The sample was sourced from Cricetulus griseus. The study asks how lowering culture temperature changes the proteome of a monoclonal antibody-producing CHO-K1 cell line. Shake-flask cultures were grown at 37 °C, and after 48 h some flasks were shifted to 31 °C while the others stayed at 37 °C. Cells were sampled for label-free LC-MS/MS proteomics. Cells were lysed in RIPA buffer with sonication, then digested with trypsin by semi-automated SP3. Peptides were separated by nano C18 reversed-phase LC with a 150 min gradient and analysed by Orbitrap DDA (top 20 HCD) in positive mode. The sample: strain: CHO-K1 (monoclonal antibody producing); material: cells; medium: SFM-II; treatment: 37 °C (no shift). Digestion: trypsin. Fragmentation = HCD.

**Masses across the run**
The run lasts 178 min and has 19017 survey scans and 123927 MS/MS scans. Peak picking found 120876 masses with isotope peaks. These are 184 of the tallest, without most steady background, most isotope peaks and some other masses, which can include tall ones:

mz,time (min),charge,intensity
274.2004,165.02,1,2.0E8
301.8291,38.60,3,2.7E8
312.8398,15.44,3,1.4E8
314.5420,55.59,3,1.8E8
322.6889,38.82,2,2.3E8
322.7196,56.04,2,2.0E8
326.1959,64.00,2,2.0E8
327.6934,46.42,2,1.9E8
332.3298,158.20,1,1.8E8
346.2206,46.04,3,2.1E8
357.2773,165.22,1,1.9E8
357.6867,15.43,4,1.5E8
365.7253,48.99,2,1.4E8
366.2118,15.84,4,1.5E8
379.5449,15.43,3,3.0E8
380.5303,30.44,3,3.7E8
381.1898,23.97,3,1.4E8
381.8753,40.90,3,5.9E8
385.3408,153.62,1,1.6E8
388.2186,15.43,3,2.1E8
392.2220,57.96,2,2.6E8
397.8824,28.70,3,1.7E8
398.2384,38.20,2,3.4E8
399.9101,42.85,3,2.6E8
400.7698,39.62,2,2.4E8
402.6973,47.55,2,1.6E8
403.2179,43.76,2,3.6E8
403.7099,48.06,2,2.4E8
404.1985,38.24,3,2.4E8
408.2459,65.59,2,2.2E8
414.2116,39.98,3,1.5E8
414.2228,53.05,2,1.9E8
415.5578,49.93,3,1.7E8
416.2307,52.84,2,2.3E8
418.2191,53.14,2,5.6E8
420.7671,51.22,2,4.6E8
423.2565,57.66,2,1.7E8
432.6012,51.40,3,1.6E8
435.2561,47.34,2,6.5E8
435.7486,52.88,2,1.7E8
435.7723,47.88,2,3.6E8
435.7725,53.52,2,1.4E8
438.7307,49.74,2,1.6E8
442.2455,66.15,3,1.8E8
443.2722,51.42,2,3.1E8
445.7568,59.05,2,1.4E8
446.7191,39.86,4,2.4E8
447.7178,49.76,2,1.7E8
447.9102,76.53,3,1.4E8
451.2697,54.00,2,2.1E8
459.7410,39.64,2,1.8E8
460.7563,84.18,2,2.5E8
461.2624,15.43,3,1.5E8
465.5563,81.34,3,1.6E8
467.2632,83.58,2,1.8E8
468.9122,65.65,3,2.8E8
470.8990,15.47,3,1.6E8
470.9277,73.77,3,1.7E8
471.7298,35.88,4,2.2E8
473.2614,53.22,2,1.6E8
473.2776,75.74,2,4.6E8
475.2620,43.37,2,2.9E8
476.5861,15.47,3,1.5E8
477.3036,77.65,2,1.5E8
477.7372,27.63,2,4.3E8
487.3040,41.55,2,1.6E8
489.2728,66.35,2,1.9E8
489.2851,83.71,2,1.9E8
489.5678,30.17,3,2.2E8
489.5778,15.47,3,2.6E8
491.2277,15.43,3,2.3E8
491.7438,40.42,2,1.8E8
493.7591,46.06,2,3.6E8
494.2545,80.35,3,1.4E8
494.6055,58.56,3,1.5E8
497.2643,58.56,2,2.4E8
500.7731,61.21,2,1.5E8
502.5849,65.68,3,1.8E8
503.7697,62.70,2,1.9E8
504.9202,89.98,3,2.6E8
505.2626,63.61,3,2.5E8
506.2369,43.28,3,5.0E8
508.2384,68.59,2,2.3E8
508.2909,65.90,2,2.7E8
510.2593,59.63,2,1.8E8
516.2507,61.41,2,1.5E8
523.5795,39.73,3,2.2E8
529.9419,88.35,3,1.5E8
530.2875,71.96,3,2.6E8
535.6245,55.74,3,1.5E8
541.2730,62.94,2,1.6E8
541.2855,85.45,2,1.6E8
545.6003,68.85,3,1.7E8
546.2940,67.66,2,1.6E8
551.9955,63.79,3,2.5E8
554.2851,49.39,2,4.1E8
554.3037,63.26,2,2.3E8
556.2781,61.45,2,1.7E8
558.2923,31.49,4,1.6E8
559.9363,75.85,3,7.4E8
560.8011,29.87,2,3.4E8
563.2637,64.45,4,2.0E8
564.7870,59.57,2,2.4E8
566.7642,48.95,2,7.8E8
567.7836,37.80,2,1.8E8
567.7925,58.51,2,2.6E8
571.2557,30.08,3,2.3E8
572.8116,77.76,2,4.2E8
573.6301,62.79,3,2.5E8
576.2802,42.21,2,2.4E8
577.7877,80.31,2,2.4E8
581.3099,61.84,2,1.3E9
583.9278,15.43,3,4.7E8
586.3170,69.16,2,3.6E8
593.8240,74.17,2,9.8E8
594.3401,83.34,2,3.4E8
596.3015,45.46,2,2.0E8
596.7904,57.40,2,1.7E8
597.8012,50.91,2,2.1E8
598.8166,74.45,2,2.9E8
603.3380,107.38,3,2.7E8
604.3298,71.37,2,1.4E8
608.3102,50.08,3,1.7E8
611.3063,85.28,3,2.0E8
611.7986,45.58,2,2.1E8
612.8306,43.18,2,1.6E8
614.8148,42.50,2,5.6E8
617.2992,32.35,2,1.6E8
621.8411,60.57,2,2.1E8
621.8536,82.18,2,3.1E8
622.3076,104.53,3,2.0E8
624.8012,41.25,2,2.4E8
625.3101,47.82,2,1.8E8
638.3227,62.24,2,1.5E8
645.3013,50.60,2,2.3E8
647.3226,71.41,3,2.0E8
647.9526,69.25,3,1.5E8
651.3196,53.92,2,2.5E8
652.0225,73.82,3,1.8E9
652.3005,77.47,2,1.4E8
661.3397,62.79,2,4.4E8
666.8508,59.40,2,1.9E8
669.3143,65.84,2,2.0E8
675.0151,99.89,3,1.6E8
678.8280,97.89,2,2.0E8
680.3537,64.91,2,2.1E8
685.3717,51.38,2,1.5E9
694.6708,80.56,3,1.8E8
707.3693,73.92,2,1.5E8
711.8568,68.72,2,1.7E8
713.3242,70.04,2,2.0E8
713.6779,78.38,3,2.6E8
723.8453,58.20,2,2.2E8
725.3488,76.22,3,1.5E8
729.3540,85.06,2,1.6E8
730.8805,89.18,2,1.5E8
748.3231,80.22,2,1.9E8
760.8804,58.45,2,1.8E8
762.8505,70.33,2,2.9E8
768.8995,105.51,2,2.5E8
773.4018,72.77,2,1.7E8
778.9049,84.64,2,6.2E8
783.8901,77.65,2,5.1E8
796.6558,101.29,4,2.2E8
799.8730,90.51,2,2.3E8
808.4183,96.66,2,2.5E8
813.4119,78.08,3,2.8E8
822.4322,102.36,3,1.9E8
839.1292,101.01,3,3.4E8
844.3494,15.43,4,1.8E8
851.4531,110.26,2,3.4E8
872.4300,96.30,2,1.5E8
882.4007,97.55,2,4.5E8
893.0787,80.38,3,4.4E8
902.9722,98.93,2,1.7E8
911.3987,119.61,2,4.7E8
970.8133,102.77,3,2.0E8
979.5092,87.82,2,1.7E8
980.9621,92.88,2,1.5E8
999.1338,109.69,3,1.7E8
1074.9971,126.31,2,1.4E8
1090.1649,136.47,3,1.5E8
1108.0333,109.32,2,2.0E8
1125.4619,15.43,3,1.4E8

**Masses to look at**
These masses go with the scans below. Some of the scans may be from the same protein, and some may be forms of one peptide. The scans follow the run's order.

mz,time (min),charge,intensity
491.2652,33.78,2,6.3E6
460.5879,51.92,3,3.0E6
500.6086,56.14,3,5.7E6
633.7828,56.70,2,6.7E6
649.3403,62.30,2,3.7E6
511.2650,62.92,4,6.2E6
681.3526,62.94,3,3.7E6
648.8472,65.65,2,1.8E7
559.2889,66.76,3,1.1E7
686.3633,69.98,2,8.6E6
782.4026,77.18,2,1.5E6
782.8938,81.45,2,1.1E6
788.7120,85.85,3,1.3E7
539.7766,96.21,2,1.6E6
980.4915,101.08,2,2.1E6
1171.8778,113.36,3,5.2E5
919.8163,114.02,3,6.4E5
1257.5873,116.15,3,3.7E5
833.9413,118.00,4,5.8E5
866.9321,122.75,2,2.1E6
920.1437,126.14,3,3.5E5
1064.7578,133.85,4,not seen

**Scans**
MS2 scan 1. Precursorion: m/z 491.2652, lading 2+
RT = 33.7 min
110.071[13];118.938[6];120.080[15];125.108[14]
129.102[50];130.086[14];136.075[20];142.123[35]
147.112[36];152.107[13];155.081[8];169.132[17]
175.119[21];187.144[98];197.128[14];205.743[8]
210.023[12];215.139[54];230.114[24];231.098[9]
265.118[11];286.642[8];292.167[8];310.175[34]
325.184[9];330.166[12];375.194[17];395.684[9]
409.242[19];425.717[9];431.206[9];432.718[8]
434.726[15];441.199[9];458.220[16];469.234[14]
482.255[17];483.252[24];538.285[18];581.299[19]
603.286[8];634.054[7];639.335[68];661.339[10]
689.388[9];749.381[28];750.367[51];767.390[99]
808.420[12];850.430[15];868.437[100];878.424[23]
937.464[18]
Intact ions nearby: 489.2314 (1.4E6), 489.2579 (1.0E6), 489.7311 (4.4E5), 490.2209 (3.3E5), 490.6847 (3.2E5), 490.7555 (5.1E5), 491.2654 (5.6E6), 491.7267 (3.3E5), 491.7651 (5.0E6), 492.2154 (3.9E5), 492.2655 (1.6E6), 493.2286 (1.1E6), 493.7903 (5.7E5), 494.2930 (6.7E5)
Peptide matches:
* LTQTEVYK	99%
Protein: Fatty acid synthase (Fasn, G3GXD7)
Ion assignments: 868.437 = y7, 767.390 = y6, 187.144 = a2, 639.335 = y5, 215.139 = b2, 750.367 = y6-NH3, 129.102 = y1-H2O, 147.112 = y1, 310.175 = y2, 749.381 = y6-H2O, 230.114 = int TQ, 136.075 = imm. Y, 409.242 = y3, 538.285 = y4, 375.194 = y6-H2O²⁺, 482.255 = parent-H2O²⁺, 458.220 = int QTEV, 850.430 = y7-H2O, 434.726 = y7²⁺, 197.128 = b2-H2O, 130.086 = y1-NH3, 330.166 = int TEV, 231.098 = int TE, 325.184 = b3-H2O, 425.717 = y7-H2O²⁺, 292.167 = y2-H2O

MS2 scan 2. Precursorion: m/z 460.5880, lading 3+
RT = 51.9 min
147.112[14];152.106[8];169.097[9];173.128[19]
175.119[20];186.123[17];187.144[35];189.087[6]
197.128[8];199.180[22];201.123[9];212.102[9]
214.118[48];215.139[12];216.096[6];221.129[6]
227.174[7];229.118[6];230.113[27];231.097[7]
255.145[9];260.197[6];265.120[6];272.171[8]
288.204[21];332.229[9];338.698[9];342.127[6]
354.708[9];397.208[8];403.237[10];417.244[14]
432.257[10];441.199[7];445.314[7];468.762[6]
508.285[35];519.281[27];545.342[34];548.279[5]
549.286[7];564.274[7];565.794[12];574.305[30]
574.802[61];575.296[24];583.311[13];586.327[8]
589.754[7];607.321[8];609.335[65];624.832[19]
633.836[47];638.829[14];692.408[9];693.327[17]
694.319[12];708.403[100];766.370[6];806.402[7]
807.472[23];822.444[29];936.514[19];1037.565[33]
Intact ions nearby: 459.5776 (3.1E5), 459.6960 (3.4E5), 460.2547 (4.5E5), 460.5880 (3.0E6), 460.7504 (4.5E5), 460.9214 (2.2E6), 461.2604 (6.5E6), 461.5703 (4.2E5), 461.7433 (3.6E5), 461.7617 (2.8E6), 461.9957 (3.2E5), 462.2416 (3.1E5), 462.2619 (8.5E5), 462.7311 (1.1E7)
Compared with scan 1, this peptide measures about 398.23 Da heavier. The peaks in common include that scan's b2. Shifted by that mass: scan 1's y1 to 545.342 (y4 here), y2 to 708.403 (y5 here), y3 to 807.472 (y6 here), y4 to 936.514 (y7 here), y5 to 1037.565 (y8 here).
Peptide matches:
* LTQTEVYKELR	99%
Protein: Fatty acid synthase (Fasn, G3GXD7)
Ion assignments: 708.403 = y5, 574.802 = y9-NH3²⁺, 633.836 = y10²⁺, 187.144 = a2, 545.342 = y4, 1037.565 = y8, 574.305 = y9-H2O²⁺, 230.113 = int TQ, 519.281 = y8²⁺, 807.472 = y6, 288.204 = y2, 175.119 = y1, 936.514 = y7, 624.832 = y10-H2O²⁺, 417.244 = y3, 583.311 = y9²⁺, 215.139 = b2, 212.102 = int TQ-H2O, 354.708 = y5²⁺, 201.123 = int EV-CO, 197.128 = b2-H2O, 231.097 = int TE, 468.762 = y7²⁺, 229.118 = int EV

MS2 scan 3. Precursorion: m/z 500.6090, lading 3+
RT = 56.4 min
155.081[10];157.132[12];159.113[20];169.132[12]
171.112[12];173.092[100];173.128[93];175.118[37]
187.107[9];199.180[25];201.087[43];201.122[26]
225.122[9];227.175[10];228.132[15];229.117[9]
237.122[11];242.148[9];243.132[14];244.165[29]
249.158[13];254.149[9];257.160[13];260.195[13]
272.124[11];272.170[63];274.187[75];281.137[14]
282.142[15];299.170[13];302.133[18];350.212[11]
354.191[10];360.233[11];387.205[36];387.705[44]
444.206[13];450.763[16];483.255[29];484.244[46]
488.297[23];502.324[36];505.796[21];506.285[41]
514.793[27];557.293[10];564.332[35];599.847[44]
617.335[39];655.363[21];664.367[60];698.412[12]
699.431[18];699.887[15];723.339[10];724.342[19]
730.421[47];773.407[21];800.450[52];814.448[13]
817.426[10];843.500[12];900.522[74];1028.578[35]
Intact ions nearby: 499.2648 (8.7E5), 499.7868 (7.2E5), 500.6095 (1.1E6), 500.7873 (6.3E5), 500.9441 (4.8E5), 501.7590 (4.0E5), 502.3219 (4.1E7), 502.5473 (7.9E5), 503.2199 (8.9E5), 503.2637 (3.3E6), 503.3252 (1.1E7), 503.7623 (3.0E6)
Peptide matches:
* TAEAVQGLLEQGRK	99%
Protein: Fatty acid synthase (Fasn, G3GXD7)
Ion assignments: 173.092 = b2, 900.522 = y8, 664.367 = y12²⁺, 730.421 = y6, 599.847 = y11²⁺, 506.285 = y9-NH3²⁺, 617.335 = y5, 1028.578 = y9, 564.332 = y10²⁺, 514.793 = y9²⁺, 488.297 = y4, 505.796 = y9-H2O²⁺, 655.363 = y12-H2O²⁺, 302.133 = b3, 450.763 = y8²⁺, 699.887 = y13²⁺, 299.170 = int AVQ, 843.500 = y7, 272.124 = int AEA, 360.233 = y3, 155.081 = b2-H2O

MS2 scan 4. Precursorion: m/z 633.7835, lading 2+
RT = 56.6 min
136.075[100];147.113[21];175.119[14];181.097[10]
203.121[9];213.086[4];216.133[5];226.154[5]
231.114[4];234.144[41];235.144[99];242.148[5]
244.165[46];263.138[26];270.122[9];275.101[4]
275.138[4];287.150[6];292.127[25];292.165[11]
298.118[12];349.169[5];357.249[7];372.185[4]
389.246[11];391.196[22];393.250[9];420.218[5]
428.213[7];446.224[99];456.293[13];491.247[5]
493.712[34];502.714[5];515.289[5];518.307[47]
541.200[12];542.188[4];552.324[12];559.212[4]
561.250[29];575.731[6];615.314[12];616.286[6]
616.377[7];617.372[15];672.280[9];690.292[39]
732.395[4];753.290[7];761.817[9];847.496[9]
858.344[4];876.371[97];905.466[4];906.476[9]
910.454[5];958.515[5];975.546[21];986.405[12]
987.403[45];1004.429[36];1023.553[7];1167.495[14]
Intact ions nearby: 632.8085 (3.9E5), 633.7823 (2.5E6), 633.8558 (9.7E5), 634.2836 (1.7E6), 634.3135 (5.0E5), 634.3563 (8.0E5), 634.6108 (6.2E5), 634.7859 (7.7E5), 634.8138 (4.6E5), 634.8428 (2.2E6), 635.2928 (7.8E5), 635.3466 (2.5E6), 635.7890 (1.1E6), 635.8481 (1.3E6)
Peptide matches:
* VYQWEDPDSK	99%
Protein: Fatty acid synthase (Fasn, G3GXD7)
Ion assignments: 136.075 = imm. Y, 235.144 = a2, 446.224 = y4, 876.371 = y7, 987.403 = y8-NH3, 234.144 = y2, 690.292 = y6, 1004.429 = y8, 493.712 = y8-H2O²⁺, 561.250 = y5, 263.138 = b2, 292.127 = int YQ, 391.196 = b3, 147.113 = y1, 1167.495 = y9, 672.280 = y6-H2O, 428.213 = y4-H2O, 575.731 = y9-NH3²⁺, 216.133 = y2-H2O, 349.169 = y3, 502.714 = y8²⁺, 213.086 = int DP, 559.212 = int QWED

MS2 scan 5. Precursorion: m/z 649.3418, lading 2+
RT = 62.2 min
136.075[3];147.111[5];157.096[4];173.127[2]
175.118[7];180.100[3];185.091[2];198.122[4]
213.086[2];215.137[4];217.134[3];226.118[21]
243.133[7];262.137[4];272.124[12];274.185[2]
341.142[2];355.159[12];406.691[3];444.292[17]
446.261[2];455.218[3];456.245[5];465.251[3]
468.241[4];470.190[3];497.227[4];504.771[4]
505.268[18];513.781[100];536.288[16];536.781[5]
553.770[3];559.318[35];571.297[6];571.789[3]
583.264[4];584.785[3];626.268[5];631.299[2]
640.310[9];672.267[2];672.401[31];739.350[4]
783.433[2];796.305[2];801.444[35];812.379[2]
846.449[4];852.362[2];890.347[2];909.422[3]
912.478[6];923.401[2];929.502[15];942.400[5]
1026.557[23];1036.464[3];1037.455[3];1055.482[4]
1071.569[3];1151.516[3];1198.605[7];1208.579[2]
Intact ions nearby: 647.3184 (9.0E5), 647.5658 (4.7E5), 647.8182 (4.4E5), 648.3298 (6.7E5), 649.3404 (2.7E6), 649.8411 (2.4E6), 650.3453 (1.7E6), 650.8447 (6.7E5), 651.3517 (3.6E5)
Peptide matches:
* VGDPQELN(deam)GIVR	99%
Protein: Fatty acid synthase (Fasn, G3GXD7)
Ion assignments: 513.781 = y9²⁺, 559.318 = y5, 801.444 = y7, 672.401 = y6, 1026.557 = y9, 226.118 = int PQ, 505.268 = y9-NH3²⁺, 444.292 = y4, 929.502 = y8, 272.124 = b3, 355.159 = int PQE, 243.133 = int EL, 1198.605 = y11, 175.118 = y1, 912.478 = y8-NH3, 571.297 = y10²⁺, 456.245 = y8-H2O²⁺, 626.268 = b6, 198.122 = int PQ-CO, 504.771 = y9-H2O²⁺, 739.350 = b7, 157.096 = b2, 497.227 = b5, 468.241 = int PQEL, 215.137 = int EL-CO, 465.251 = y8²⁺, 470.190 = int DPQE, 274.185 = y2, 341.142 = int DPQ, 213.086 = int DP, 185.091 = int DP-CO, 783.433 = y7-H2O

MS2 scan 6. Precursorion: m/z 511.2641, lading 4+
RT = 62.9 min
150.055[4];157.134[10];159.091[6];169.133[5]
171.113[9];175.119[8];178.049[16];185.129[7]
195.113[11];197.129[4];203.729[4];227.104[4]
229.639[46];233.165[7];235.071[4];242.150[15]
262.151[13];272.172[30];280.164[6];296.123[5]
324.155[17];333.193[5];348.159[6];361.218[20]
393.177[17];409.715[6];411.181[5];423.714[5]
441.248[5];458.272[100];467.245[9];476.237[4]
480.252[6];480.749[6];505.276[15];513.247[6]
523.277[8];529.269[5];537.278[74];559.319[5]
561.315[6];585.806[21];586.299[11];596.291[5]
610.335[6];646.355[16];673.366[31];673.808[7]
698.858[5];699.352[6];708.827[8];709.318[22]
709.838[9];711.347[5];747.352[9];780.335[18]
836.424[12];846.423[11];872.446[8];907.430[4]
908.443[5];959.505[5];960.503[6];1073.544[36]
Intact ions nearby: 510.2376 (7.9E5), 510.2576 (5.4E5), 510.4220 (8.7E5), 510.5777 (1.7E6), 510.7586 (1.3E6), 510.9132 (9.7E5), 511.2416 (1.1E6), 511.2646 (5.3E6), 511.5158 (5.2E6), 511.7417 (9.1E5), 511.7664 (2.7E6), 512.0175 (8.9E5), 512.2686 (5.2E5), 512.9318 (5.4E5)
Peptide matches:
* LFDHPHVLNPPESTPVSR	99%
Protein: Fatty acid synthase (Fasn, G3GXD7)
Ion assignments: 458.272 = y4, 537.278 = b9²⁺, 229.639 = y4²⁺, 1073.544 = b9, 585.806 = b10²⁺, 361.218 = y3, 324.155 = int PPE, 646.355 = y6, 262.151 = y2, 846.423 = b7, 195.113 = int PP, 747.352 = b6, 175.119 = y1, 872.446 = y8, 233.165 = a2, 480.749 = b8²⁺ M+1, 561.315 = int PHVLN, 480.252 = b8²⁺, 280.164 = y5²⁺, 513.247 = b4, 169.133 = int PV-CO, 698.858 = b12²⁺, 559.319 = y5, 441.248 = y4-NH3, 959.505 = b8, 423.714 = b7²⁺, 197.129 = int PV, 227.104 = int PE

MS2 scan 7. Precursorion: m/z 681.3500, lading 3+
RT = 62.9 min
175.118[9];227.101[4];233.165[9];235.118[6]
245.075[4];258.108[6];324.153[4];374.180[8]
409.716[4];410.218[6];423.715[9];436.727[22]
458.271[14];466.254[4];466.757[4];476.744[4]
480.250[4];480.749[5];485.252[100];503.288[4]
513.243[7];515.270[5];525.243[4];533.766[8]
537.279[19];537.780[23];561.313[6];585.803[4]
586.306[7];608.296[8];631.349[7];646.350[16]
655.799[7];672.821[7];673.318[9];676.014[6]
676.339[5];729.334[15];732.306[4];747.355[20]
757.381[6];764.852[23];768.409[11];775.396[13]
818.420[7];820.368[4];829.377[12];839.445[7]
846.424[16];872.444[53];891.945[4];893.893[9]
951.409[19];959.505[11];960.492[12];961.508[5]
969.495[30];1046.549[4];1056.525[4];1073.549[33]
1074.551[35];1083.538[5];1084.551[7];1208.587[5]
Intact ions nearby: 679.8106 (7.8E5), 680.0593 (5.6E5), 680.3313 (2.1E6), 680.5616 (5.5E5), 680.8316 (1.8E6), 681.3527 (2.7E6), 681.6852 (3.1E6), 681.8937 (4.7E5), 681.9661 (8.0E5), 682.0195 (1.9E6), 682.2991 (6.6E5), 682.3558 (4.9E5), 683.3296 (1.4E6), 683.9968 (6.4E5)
The same neutral mass as scan 6, at another charge and at about the same time. Shared peaks include scan 6's b8, b9, b9²⁺, b10²⁺, y1, y4, y6 and y8.
Peptide matches:
* LFDHPHVLNPPESTPVSR	99%
Protein: Fatty acid synthase (Fasn, G3GXD7)
Ion assignments: 485.252 = y9²⁺, 872.444 = y8, 1074.551 = b9 M+1, 1073.549 = b9, 969.495 = y9, 537.780 = b9²⁺ M+1, 436.727 = y8²⁺, 747.355 = b6, 537.279 = b9²⁺, 646.350 = y6, 846.424 = b7, 458.271 = y4, 775.396 = y7, 959.505 = b8, 423.715 = b7²⁺, 233.165 = a2, 175.118 = y1, 533.766 = y10-NH3²⁺, 374.180 = b6²⁺, 513.243 = b4, 1084.551 = y10 M+1, 561.313 = int PHVLN, 235.118 = int HP, 757.381 = y7-H2O, 1083.538 = y10, 227.101 = int PE, 585.803 = b10²⁺, 476.744 = y9-NH3²⁺, 324.153 = int PPE, 1056.525 = b9-NH3

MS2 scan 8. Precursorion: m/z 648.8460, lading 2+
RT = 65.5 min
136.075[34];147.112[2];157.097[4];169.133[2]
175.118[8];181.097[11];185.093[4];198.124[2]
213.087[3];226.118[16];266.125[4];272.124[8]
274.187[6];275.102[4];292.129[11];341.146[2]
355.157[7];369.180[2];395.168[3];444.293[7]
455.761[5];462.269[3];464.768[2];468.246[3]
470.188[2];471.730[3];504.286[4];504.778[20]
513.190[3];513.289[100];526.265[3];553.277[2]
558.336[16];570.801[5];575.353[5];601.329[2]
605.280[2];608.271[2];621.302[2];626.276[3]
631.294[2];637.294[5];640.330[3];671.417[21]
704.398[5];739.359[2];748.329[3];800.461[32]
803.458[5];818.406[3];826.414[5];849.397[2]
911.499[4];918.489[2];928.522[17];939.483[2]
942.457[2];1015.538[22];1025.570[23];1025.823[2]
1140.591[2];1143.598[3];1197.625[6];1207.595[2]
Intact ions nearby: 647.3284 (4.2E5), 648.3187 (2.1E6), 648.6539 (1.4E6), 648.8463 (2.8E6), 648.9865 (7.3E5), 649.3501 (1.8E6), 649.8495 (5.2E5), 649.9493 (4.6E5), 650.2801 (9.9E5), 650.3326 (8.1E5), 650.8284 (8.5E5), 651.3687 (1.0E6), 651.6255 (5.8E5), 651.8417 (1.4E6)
Compared with scan 5, this peptide measures about 0.99 Da lighter. The peaks in common include that scan's b2, b3, b6, b7, y1, y2 and y4. Shifted by that mass: scan 5's y5 to 558.336, y6 to 671.417, y7 to 800.461, y8 to 928.522, y9 to 1025.570.
Peptide matches:
* VGDPQELNGIVR	99%
Protein: Fatty acid synthase (Fasn, G3GXD7)
Ion assignments: 513.289 = y9²⁺, 800.461 = y7, 1025.570 = y9, 671.417 = y6, 504.778 = y9-NH3²⁺, 928.522 = y8, 226.118 = int PQ, 558.336 = y5, 175.118 = y1, 272.124 = b3, 444.293 = y4, 1197.625 = y11, 274.187 = y2, 455.761 = y8-H2O²⁺, 570.801 = y10²⁺, 911.499 = y8-NH3, 185.093 = int DP-CO, 157.097 = b2, 504.286 = y9-H2O²⁺, 640.330 = parent-NH3²⁺, 213.087 = int DP, 626.276 = b6, 468.246 = int PQEL, 470.188 = int DPQE, 1140.591 = y10, 739.359 = b7, 464.768 = y8²⁺, 369.180 = b4, 608.271 = b6-H2O, 341.146 = int DPQ, 198.124 = int PQ-CO
Probably mixed in: YQIEEHQPDVELSTVR (3+, m/z 648.32): 292.129 = b2, 462.269 = y4, 575.353 = y5, 803.458 = y7, 918.489 = y8, 1015.538 = y9, 1143.598 = y10

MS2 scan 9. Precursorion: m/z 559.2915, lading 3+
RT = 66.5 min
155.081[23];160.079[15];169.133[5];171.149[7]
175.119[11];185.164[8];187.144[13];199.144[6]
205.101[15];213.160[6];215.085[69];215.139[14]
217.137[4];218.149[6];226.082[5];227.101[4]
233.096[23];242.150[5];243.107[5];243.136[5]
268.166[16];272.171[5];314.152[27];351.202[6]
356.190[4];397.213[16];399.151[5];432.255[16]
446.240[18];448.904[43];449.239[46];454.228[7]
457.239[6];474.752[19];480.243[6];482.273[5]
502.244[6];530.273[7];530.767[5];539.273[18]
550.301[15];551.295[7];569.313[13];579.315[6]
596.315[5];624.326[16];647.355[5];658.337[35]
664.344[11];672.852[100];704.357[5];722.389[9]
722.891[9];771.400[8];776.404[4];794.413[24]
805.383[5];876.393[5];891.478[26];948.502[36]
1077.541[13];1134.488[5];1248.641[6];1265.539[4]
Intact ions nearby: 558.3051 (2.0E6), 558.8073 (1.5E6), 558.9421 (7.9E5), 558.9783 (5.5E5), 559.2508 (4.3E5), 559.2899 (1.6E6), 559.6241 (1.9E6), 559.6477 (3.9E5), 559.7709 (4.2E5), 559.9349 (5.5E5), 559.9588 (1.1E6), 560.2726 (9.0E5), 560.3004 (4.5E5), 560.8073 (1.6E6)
Peptide matches:
* MTVPGLEGPPQHGLSR	99%
Protein: Fatty acid synthase (Fasn, G3GXD7)
Ion assignments: 672.852 = y13²⁺, 215.085 = b2-H2O, 449.239 = y13³⁺ M+1, 448.904 = y13³⁺, 948.502 = y9, 314.152 = b3-H2O, 891.478 = y8, 155.081 = int PG, 233.096 = b2, 474.752 = y9²⁺, 446.240 = y8²⁺, 539.273 = y10²⁺, 624.326 = y12²⁺, 432.255 = y4, 268.166 = int PGL, 205.101 = a2, 215.139 = int LE-CO, 569.313 = y5, 1077.541 = y10, 175.119 = y1, 664.344 = y13-NH3²⁺, 722.891 = y14²⁺ M+1, 722.389 = y14²⁺, 454.228 = int PGLEG, 530.273 = y10-H2O²⁺, 243.136 = int LE, 530.767 = y10-NH3²⁺, 776.404 = y7-H2O

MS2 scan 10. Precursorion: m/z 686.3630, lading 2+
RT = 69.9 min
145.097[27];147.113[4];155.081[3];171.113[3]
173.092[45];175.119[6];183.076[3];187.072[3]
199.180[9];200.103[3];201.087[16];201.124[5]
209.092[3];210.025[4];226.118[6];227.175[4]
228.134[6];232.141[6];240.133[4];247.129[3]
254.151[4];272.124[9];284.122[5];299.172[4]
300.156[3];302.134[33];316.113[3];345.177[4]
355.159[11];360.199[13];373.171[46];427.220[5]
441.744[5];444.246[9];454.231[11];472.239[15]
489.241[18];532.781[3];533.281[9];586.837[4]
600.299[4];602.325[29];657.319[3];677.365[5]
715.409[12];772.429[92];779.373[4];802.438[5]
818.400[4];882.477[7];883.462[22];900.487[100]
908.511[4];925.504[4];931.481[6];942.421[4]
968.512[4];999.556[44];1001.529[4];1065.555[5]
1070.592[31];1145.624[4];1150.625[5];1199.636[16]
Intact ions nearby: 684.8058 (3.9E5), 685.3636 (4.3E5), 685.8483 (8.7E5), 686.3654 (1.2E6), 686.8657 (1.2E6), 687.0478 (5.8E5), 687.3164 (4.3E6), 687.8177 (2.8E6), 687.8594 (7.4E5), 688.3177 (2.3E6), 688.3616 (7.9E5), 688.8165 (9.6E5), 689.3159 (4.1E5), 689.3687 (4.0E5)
Relative to scan 3, this peptide measures about 128.09 Da lighter. Recurring here: that scan's b2 and b3. Moved by the same mass: scan 3's y3 to 232.141 (y2 here), y4 to 360.199 (y3 here), y5 to 489.241 (y4 here), y6 to 602.325 (y5 here), y7 to 715.409 (y6 here).
Peptide matches:
* TAEAVQGLLEQGR	99%
Protein: Fatty acid synthase (Fasn, G3GXD7)
Ion assignments: 900.487 = y8, 772.429 = y7, 373.171 = b4, 173.092 = b2, 999.556 = y9, 302.134 = b3, 1070.592 = y10, 602.325 = y5, 145.097 = a2, 883.462 = y8-NH3, 489.241 = y4, 201.087 = int AE, 1199.636 = y11, 472.239 = b5, 360.199 = y3, 715.409 = y6, 454.231 = b5-H2O, 355.159 = b4-H2O, 199.180 = int LL-CO, 444.246 = a5, 272.124 = int AEA, 882.477 = y8-H2O, 232.141 = y2, 228.134 = int VQ, 175.119 = y1, 441.744 = y8-H2O²⁺, 284.122 = b3-H2O, 677.365 = parent-H2O²⁺, 227.175 = int LL, 345.177 = a4, 600.299 = b6, 299.172 = int AVQ, 155.081 = b2-H2O, 657.319 = b7, 171.113 = int AV, 183.076 = int AE-H2O, 300.156 = int EAV

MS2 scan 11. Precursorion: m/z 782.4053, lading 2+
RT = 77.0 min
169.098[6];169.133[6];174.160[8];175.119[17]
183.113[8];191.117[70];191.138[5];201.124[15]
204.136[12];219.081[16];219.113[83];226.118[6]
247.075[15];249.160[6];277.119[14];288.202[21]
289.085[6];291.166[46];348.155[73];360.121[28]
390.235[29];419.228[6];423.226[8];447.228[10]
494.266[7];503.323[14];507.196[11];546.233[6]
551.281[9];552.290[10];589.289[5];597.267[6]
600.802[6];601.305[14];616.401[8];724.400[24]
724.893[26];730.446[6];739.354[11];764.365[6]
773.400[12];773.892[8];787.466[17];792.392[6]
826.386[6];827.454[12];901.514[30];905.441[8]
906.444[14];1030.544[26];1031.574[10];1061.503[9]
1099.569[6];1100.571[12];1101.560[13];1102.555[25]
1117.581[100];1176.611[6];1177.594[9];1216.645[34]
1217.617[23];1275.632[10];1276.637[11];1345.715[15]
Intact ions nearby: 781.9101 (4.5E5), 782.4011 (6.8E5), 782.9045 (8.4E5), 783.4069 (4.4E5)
Peptide matches:
* AFEVSENGNLIVSGK	99%
Protein: Fatty acid synthase (Fasn, G3GXD7)
Ion assignments: 1117.581 = y11, 219.113 = b2, 348.155 = b3, 191.117 = a2, 291.166 = y3, 1216.645 = y12, 901.514 = y9, 390.235 = y4, 1030.544 = y10, 787.466 = y8, 1345.715 = y13, 503.323 = y5, 277.119 = int FE, 204.136 = y2, 1100.571 = y11-NH3, 773.400 = parent-H2O²⁺, 447.228 = b4, 1061.503 = b10, 773.892 = parent-NH3²⁺, 616.401 = y6, 730.446 = y7, 1099.569 = y11-H2O, 419.228 = a4

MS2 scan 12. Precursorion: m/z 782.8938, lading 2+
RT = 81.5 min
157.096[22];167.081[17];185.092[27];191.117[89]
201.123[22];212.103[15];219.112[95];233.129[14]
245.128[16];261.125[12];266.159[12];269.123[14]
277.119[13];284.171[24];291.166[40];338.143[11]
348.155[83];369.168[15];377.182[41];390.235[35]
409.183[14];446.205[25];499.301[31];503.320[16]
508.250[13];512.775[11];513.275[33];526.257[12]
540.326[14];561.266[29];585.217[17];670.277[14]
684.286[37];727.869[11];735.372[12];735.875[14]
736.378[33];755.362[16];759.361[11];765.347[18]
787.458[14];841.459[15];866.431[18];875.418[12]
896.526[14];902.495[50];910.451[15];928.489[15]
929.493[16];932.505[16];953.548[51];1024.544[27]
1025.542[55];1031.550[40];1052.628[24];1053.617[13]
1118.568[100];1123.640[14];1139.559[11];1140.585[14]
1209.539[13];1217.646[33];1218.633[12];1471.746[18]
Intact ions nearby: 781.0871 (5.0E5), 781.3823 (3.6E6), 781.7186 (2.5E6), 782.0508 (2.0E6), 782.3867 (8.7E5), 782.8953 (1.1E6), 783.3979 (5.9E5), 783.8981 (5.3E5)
Against scan 11, the neutral mass is about 0.98 Da heavier. The peaks in common include scan 11's b2, b3, y3, y4, y5 and y8. Moved by the same mass: that scan's y9 to 902.495, y11 to 1118.568, y12 to 1217.646.
Peptide matches:
* AFEVSEN(deam)GNLIVSGK	98%
Protein: Fatty acid synthase (Fasn, G3GXD7)
Ion assignments: 1118.568 = y11, 219.112 = b2, 191.117 = a2, 348.155 = b3, 902.495 = y9, 291.166 = y3, 390.235 = y4, 1217.646 = y12, 503.320 = y5, 787.458 = y8

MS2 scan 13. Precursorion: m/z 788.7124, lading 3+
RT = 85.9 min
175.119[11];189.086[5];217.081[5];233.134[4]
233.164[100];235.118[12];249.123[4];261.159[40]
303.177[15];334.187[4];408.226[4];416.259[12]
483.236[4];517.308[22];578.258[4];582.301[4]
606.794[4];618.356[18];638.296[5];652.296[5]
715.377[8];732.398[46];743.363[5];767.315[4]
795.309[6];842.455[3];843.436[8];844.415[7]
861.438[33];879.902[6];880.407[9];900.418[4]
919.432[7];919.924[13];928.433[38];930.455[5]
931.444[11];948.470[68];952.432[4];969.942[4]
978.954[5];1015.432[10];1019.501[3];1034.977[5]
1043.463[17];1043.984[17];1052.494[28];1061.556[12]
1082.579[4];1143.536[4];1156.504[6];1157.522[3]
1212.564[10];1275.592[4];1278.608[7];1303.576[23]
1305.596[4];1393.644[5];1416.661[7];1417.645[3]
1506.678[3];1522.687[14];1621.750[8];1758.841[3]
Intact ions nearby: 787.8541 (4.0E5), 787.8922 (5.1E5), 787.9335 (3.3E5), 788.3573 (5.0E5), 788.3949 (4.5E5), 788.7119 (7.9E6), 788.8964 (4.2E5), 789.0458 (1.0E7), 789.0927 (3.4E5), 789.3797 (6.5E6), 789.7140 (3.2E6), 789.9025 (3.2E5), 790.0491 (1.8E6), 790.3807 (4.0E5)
Peptide matches:
* FIFTPHVEDGC(cam)LSENTTLQR	99%
Protein: Fatty acid synthase (Fasn, G3GXD7)
Ion assignments: 233.164 = a2, 948.470 = y8, 732.398 = y6, 261.159 = b2, 928.433 = y16²⁺, 861.438 = y7, 1052.494 = y18²⁺, 1303.576 = b11, 517.308 = y4, 618.356 = y5, 1043.984 = y18-NH3²⁺, 303.177 = y2, 1522.687 = y13, 919.924 = y16-NH3²⁺, 416.259 = y3, 1061.556 = y9, 235.118 = int PH, 175.119 = y1, 931.444 = y8-NH3, 880.407 = y15²⁺ M+1, 1621.750 = y14, 715.377 = y6-NH3, 843.436 = y7-H2O, 844.415 = y7-NH3, 1278.608 = y11, 1416.661 = b12, 919.432 = y16-H2O²⁺, 879.902 = y15²⁺, 978.954 = y17²⁺, 652.296 = b11²⁺, 217.081 = int SE, 1393.644 = y12, 930.455 = y8-H2O, 189.086 = int SE-CO, 578.258 = int PHVED, 249.123 = int FT, 334.187 = int PHV, 408.226 = b3, 483.236 = int FTPH, 1143.536 = b10, 969.942 = y17-H2O²⁺, 842.455 = b7

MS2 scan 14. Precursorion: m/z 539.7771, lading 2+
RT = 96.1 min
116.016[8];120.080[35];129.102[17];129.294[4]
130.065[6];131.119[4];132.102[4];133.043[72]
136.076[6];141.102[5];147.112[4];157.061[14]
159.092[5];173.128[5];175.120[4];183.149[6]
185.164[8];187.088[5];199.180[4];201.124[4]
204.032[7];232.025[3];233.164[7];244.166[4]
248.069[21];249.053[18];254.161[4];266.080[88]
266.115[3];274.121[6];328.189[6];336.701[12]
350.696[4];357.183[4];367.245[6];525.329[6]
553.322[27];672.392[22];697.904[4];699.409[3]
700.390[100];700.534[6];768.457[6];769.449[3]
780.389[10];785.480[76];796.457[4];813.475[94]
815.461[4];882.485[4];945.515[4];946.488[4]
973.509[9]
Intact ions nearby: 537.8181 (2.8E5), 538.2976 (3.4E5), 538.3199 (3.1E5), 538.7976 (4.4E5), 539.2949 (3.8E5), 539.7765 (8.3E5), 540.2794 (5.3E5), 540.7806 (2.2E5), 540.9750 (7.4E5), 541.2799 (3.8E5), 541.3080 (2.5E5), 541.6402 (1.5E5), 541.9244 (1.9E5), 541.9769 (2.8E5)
Peptide matches:
* RPLWFIC(cam)S	99%
Protein: Fatty acid synthase (Fasn, G3GXD7)
Ion assignments: 700.390 = b5, 813.475 = b6, 266.080 = y2, 785.480 = a6, 133.043 = imm. C(cam), 120.080 = imm. F, 553.322 = b4, 672.392 = a5, 248.069 = y2-H2O, 973.509 = b7, 274.121 = int IC(cam), 367.245 = b3, 525.329 = a4, 159.092 = imm. W, 945.515 = a7, 254.161 = b2, 350.696 = b5²⁺

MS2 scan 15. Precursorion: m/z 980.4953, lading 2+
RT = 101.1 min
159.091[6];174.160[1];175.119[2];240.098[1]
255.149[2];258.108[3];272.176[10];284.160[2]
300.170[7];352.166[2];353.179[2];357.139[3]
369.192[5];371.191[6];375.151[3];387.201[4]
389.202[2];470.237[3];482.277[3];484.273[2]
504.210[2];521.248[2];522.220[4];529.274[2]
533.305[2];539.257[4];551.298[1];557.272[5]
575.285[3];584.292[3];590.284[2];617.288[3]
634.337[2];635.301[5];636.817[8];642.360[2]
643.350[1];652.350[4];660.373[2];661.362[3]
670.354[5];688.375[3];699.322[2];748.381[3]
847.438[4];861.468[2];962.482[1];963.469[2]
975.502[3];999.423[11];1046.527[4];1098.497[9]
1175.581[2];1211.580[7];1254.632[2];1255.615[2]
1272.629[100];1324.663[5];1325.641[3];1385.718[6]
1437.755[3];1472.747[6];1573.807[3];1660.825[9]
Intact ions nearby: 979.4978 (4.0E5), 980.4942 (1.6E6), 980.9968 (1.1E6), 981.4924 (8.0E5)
Peptide matches:
* WLSTSIPEAQWQSSLAR	99%
Protein: Fatty acid synthase (Fasn, G3GXD7)
Ion assignments: 1272.629 = y11, 272.176 = a2, 1660.825 = y15, 636.817 = y11²⁺, 300.170 = b2, 1472.747 = y13, 159.091 = imm. W, 1385.718 = y12, 369.192 = b3-H2O, 557.272 = b5-H2O, 670.354 = b6-H2O, 387.201 = b3, 847.438 = y7, 1046.527 = y9, 1573.807 = y14, 975.502 = y8, 470.237 = b4-H2O, 575.285 = b5, 661.362 = y6, 688.375 = b6, 389.202 = int LSTS, 1255.615 = y11-NH3, 1175.581 = y10, 533.305 = y5, 660.373 = a6, 175.119 = y1, 1254.632 = y11-H2O, 643.350 = y6-H2O
Probably mixed in: SDTAFLLLVGQDDHNWK (2+, m/z 979.98): 375.151 = b4, 522.220 = b5, 584.292 = y4, 635.301 = b6, 699.322 = y5, 861.468 = b8, 999.423 = y8, 1098.497 = y9, 1211.580 = y10, 1324.663 = y11, 1437.755 = y12

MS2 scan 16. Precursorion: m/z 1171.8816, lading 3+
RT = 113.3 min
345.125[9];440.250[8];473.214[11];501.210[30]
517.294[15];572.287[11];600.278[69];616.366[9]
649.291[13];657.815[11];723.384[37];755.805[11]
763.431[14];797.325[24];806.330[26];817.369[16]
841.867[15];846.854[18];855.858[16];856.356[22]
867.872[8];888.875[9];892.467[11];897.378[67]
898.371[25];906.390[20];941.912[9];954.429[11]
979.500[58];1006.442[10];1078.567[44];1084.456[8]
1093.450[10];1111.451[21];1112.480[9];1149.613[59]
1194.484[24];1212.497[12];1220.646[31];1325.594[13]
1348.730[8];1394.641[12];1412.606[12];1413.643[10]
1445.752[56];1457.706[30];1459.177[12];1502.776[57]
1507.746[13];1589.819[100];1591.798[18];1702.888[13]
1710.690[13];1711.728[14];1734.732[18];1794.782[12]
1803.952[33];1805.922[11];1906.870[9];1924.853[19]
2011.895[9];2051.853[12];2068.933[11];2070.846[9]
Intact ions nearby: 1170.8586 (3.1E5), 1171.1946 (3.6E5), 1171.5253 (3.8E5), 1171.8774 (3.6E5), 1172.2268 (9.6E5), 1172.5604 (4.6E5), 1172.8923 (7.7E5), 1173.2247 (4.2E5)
Peptide matches:
* C(cam)PSGVVPAC(cam)HNSEDTVTISGPQAAVSEFVEQLK	90%
Protein: Fatty acid synthase (Fasn, G3GXD7)
Ion assignments: 1589.819 = y15, 600.278 = b6, 897.378 = b17-H2O²⁺, 1149.613 = y10, 979.500 = y8, 1502.776 = y14, 1445.752 = y13, 1078.567 = y9, 723.384 = y13²⁺, 1803.952 = y17, 1220.646 = y11, 501.210 = b5, 1457.706 = y27²⁺, 806.330 = b15²⁺, 797.325 = b15-H2O²⁺, 856.356 = b16²⁺ M+1, 906.390 = b17²⁺, 1924.853 = b18, 846.854 = b16-H2O²⁺, 855.858 = b16²⁺, 517.294 = y4, 763.431 = y6, 1702.888 = y16, 1710.690 = b16, 2051.853 = b20-NH3, 892.467 = y7, 572.287 = a6, 2068.933 = b20, 755.805 = b14²⁺, 473.214 = a5, 954.429 = b18-NH3²⁺, 1006.442 = b19²⁺, 345.125 = b3, 616.366 = y5, 2011.895 = b19, 1906.870 = b18-H2O, 1348.730 = y12, 440.250 = int PSGVV

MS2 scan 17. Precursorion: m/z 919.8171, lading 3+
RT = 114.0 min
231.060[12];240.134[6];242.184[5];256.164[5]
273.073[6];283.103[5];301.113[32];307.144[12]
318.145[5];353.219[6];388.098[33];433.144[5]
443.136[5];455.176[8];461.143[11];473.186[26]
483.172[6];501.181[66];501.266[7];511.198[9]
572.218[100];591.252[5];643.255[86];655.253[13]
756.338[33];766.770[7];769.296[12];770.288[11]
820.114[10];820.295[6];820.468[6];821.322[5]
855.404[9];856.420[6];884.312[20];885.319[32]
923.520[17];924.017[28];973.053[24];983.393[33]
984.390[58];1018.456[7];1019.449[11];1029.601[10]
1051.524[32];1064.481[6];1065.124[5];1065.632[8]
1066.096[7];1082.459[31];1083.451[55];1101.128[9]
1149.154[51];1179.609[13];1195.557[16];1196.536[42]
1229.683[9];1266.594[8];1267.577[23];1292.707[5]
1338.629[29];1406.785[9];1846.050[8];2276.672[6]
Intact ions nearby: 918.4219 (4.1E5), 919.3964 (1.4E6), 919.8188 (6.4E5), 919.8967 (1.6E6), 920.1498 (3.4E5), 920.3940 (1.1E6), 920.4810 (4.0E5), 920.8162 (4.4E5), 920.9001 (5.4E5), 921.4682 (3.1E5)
Peptide matches:
* NGEC(cam)PAALVGGINVLLKPNTSVQFMK	90%
Protein: Fatty acid synthase (Fasn, G3GXD7)
Ion assignments: 1149.154 = y22²⁺, 1051.524 = y9, 301.113 = b3, 924.017 = y17²⁺ M+1, 973.053 = y18²⁺, 923.520 = y17²⁺, 1179.609 = y10, 461.143 = b4, 1029.601 = y19²⁺, 1846.050 = y17, 1065.632 = y20²⁺ M+1, 1292.707 = y11, 443.136 = b4-H2O, 283.103 = b3-H2O, 1065.124 = y20²⁺

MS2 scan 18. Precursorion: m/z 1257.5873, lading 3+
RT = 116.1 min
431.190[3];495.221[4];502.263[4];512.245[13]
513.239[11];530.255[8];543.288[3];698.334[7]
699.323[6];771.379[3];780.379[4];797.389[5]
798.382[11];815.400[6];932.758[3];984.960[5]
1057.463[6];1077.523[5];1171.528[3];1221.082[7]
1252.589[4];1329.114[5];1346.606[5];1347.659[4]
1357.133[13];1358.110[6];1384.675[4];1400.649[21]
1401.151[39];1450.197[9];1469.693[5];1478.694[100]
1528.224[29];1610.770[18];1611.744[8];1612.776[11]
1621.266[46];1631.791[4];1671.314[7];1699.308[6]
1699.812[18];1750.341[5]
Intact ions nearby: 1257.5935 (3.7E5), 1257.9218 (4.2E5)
Peptide matches:
* GTNTGVWVGVSGSEASEALSRDPETLLGYSMVGC(cam)QR	90%
Protein: Fatty acid synthase (Fasn, G3GXD7)
Ion assignments: 1478.694 = y28²⁺, 1621.266 = y30²⁺, 1401.151 = y26²⁺ M+1, 1528.224 = y29²⁺, 1400.649 = y26²⁺, 1610.770 = y14, 1699.812 = y32²⁺ M+1, 1357.133 = y25²⁺, 512.245 = b6-H2O, 1612.776 = y30-NH3²⁺, 513.239 = b6-NH3, 798.382 = b8-NH3, 1450.197 = y27²⁺, 530.255 = b6, 698.334 = b7-H2O, 815.400 = b8, 1057.463 = y9, 1699.308 = y32²⁺, 984.960 = y17²⁺, 1469.693 = y28-H2O²⁺, 797.389 = b8-H2O, 502.263 = a6, 1384.675 = y12, 431.190 = b5

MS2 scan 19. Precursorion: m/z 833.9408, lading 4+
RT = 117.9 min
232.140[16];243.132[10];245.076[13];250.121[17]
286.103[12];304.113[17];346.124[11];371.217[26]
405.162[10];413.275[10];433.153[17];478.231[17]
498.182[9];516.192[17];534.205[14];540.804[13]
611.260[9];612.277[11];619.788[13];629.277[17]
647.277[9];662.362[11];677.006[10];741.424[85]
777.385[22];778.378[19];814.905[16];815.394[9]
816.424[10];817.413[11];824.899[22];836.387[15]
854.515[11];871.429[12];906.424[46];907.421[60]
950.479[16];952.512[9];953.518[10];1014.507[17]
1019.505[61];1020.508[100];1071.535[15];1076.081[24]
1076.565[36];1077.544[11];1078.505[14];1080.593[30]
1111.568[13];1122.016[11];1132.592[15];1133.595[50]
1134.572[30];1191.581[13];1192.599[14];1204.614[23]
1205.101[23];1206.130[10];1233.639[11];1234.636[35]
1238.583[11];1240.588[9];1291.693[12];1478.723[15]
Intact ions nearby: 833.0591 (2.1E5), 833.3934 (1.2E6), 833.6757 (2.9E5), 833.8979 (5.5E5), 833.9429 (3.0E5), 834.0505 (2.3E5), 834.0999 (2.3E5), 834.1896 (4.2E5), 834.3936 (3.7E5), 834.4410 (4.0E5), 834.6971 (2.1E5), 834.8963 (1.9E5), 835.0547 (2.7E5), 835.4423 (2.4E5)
Peptide matches:
* VLLSLENGVWAPNLHFHNPNPEIPALLDGR	90%
Protein: Fatty acid synthase (Fasn, G3GXD7)
Ion assignments: 741.424 = y7, 1080.593 = y10, 371.217 = y7²⁺, 1204.614 = y21²⁺, 232.140 = y2, 1111.568 = y20²⁺, 540.804 = y10²⁺, 1291.693 = y12, 854.515 = y8, 413.275 = b4

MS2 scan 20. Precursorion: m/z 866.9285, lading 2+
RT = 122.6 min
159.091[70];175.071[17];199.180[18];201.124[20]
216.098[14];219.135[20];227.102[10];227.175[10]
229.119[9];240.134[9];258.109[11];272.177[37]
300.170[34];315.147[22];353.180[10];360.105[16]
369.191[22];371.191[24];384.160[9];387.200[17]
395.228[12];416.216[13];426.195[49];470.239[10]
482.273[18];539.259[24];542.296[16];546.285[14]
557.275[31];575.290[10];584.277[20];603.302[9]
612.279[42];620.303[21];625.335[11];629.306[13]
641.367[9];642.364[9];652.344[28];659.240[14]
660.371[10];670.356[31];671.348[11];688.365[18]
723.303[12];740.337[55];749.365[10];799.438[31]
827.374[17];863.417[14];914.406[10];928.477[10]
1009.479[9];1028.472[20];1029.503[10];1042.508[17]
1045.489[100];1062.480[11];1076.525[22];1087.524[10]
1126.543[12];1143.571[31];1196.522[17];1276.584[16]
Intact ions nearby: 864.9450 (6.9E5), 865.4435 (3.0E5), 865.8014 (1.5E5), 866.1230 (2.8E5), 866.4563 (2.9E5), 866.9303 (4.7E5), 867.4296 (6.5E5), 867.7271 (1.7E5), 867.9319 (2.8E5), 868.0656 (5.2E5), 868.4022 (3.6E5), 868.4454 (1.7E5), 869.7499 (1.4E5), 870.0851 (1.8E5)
Against scan 15, the neutral mass is about 227.13 Da lighter. Recurring here: scan 15's b2, b3, b5 and b6. Moved by the same mass: that scan's y7 to 620.303 (y5 here), y11 to 1045.489 (y9 here).
Peptide matches:
* WLSTSIPEAQWQSSL	90%
Protein: Fatty acid synthase (Fasn, G3GXD7)
Ion assignments: 1045.489 = y9, 159.091 = imm. W, 740.337 = int PEAQWQ, 426.195 = int PEAQ, 612.279 = int PEAQW, 272.177 = a2, 300.170 = b2, 557.275 = b5-H2O, 670.356 = b6-H2O, 369.191 = b3-H2O, 620.303 = y5, 201.124 = y2-H2O, 1028.472 = y9-NH3, 219.135 = y2, 688.365 = b6, 387.200 = b3, 416.216 = y4-H2O, 575.290 = b5, 660.371 = a6, 470.239 = b4-H2O

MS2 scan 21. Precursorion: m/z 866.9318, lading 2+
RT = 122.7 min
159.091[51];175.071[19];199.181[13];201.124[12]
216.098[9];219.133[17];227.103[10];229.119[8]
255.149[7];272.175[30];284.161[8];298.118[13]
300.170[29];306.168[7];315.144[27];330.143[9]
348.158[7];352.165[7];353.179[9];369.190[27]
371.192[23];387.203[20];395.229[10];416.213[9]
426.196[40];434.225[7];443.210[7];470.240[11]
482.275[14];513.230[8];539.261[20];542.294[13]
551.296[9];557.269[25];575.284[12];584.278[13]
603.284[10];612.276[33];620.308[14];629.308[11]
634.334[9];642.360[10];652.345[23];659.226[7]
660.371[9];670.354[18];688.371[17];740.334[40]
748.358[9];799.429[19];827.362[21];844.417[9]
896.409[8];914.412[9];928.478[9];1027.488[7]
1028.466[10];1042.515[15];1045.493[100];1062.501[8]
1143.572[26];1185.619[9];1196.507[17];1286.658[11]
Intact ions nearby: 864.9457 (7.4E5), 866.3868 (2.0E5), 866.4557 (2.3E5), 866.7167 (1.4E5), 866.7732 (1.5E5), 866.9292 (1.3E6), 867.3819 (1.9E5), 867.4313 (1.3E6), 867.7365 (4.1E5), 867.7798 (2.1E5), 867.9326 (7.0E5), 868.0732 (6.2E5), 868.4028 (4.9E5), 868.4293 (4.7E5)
Same precursor as scan 20 and at about the same time. The peaks in common include that scan's b2, b3, b5, b6, y2, y5 and y9.
Peptide matches:
* WLSTSIPEAQWQSSL	99%
Protein: Fatty acid synthase (Fasn, G3GXD7)
Ion assignments: 1045.493 = y9, 159.091 = imm. W, 740.334 = int PEAQWQ, 426.196 = int PEAQ, 612.276 = int PEAQW, 272.175 = a2, 300.170 = b2, 369.190 = b3-H2O, 315.144 = int QW, 557.269 = b5-H2O, 387.203 = b3, 175.071 = int SS, 670.354 = b6-H2O, 219.133 = y2, 688.371 = b6, 620.308 = y5, 575.284 = b5, 201.124 = y2-H2O, 470.240 = b4-H2O, 603.284 = y5-NH3, 227.103 = int PE, 1028.466 = y9-NH3, 660.371 = a6, 748.358 = y6, 216.098 = int QS, 416.213 = y4-H2O, 306.168 = y3, 1027.488 = y9-H2O, 434.225 = y4

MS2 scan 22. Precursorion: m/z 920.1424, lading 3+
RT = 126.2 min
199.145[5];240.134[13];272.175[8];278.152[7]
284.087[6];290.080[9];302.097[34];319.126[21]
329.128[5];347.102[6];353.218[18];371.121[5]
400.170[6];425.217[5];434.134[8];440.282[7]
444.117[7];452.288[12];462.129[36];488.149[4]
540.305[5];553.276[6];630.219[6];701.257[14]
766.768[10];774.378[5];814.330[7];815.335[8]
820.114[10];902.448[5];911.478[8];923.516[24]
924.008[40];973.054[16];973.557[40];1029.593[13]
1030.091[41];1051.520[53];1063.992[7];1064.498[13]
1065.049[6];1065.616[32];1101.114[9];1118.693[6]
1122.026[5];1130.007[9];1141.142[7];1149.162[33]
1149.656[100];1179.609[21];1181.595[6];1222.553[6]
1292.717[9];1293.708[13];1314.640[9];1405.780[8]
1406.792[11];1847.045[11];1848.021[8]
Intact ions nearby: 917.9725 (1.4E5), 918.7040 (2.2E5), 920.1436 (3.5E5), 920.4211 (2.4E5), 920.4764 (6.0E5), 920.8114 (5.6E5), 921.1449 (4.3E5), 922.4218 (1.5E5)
Compared with scan 17, this peptide measures about 0.98 Da heavier. Shared peaks include scan 17's y9, y10, y11, y17²⁺, y18²⁺, y19²⁺ and y22²⁺. Shifted by that mass: that scan's b3 to 302.097, b4 to 462.129.
Peptide matches:
* N(deam)GEC(cam)PAALVGGINVLLKPNTSVQFMK	98%
Protein: Fatty acid synthase (Fasn, G3GXD7)
Ion assignments: 1051.520 = y9, 462.129 = b4, 302.097 = b3, 1149.162 = y22²⁺, 923.516 = y17²⁺, 1179.609 = y10, 353.218 = int PAAL, 973.054 = y18²⁺, 701.257 = b7, 1029.593 = y19²⁺, 1293.708 = y24²⁺, 240.134 = int PAA, 452.288 = int PAALV, 1406.792 = y12 M+1, 1292.717 = y11, 434.134 = a4, 1405.780 = y12, 278.152 = y2, 444.117 = b4-H2O, 814.330 = b8, 284.087 = b3-H2O, 630.219 = b6, 553.276 = y4, 347.102 = int GEC(cam), 425.217 = y3, 329.128 = int C(cam)PA

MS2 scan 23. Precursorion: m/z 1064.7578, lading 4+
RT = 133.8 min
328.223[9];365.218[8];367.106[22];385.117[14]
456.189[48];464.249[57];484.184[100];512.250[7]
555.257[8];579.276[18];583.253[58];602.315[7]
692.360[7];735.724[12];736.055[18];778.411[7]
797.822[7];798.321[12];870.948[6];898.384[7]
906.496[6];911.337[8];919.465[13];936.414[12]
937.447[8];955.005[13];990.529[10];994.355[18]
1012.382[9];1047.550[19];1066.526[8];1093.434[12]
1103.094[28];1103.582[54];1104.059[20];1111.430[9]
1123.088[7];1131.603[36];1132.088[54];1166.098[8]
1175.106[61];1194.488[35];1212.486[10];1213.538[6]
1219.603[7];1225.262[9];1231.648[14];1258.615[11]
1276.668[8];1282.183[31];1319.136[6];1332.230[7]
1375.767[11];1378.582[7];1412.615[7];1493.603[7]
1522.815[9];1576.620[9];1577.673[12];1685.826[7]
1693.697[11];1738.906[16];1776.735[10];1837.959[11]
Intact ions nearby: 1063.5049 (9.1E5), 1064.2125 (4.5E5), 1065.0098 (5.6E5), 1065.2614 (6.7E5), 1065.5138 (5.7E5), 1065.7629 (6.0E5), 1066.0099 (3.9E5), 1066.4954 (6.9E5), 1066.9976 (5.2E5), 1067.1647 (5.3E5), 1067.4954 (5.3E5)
Peptide matches:
* C(pyrocam)PSGVVPAC(cam)HNSEDTVTISGPQAAVSEFVEQLKQEGVFAK	70%
Protein: Fatty acid synthase (Fasn, G3GXD7), if the peptide is right
Ion assignments: 484.184 = b5, 1175.106 = y22²⁺, 583.253 = b6, 456.189 = a5, 1131.603 = y21²⁺, 1282.183 = y24²⁺, 1103.094 = y20²⁺, 367.106 = b4-H2O, 736.055 = y20³⁺ M+1, 1738.906 = y15, 1231.648 = y23²⁺, 385.117 = b4, 955.005 = y17²⁺, 798.321 = b15²⁺ M+1, 735.724 = y20³⁺, 1837.959 = y16, 1375.767 = y12, 1693.697 = b16, 990.529 = y18²⁺, 1776.735 = b17-H2O, 1522.815 = y13, 1576.620 = b15-H2O, 1225.262 = y34³⁺, 1276.668 = y11, 1166.098 = y22-H2O²⁺, 555.257 = a6, 365.218 = y3, 1123.088 = y21-NH3²⁺, 1493.603 = b14, 778.411 = y7, 797.822 = b15²⁺, 906.496 = y8

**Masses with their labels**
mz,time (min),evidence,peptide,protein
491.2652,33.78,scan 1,LTQTEVYK,Fasn
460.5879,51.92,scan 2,LTQTEVYKELR,Fasn
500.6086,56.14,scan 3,TAEAVQGLLEQGRK,Fasn
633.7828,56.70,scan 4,VYQWEDPDSK,Fasn
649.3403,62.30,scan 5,VGDPQELN(deam)GIVR,Fasn
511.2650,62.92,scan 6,LFDHPHVLNPPESTPVSR,Fasn
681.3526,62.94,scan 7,LFDHPHVLNPPESTPVSR,Fasn
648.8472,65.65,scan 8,VGDPQELNGIVR,Fasn
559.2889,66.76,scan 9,MTVPGLEGPPQHGLSR,Fasn
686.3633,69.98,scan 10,TAEAVQGLLEQGR,Fasn
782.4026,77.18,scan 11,AFEVSENGNLIVSGK,Fasn
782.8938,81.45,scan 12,AFEVSEN(deam)GNLIVSGK,Fasn
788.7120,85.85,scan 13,FIFTPHVEDGC(cam)LSENTTLQR,Fasn
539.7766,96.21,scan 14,RPLWFIC(cam)S,Fasn
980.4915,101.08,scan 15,WLSTSIPEAQWQSSLAR,Fasn
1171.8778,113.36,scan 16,C(cam)PSGVVPAC(cam)HNSEDTVTISGPQAAVSEFVEQLK,Fasn
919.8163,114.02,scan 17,NGEC(cam)PAALVGGINVLLKPNTSVQFMK,Fasn
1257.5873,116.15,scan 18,GTNTGVWVGVSGSEASEALSRDPETLLGYSMVGC(cam)QR,Fasn
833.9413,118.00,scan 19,VLLSLENGVWAPNLHFHNPNPEIPALLDGR,Fasn
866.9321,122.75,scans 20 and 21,WLSTSIPEAQWQSSL,Fasn
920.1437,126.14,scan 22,N(deam)GEC(cam)PAALVGGINVLLKPNTSVQFMK,Fasn
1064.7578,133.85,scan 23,C(pyrocam)PSGVVPAC(cam)HNSEDTVTISGPQAAVSEFVEQLKQEGVFAK (uncertain),"Fasn, if the peptide is right"

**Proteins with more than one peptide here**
- Scans 1, 2, 3, 4, 5, 6, 7, 8, 9, 10, 11, 12, 13, 14, 15, 16, 17, 18, 19, 20, 21 and 22: 17 peptides of Fatty acid synthase (Fasn, G3GXD7). These scans cover residues 102-137, 177-202, 299-310, 344-373, 430-443, 490-497, 634-666, 712-728, 943-996, 1118-1137 and 1160-1175 of its 2503 residues. Scan 23 may belong here too.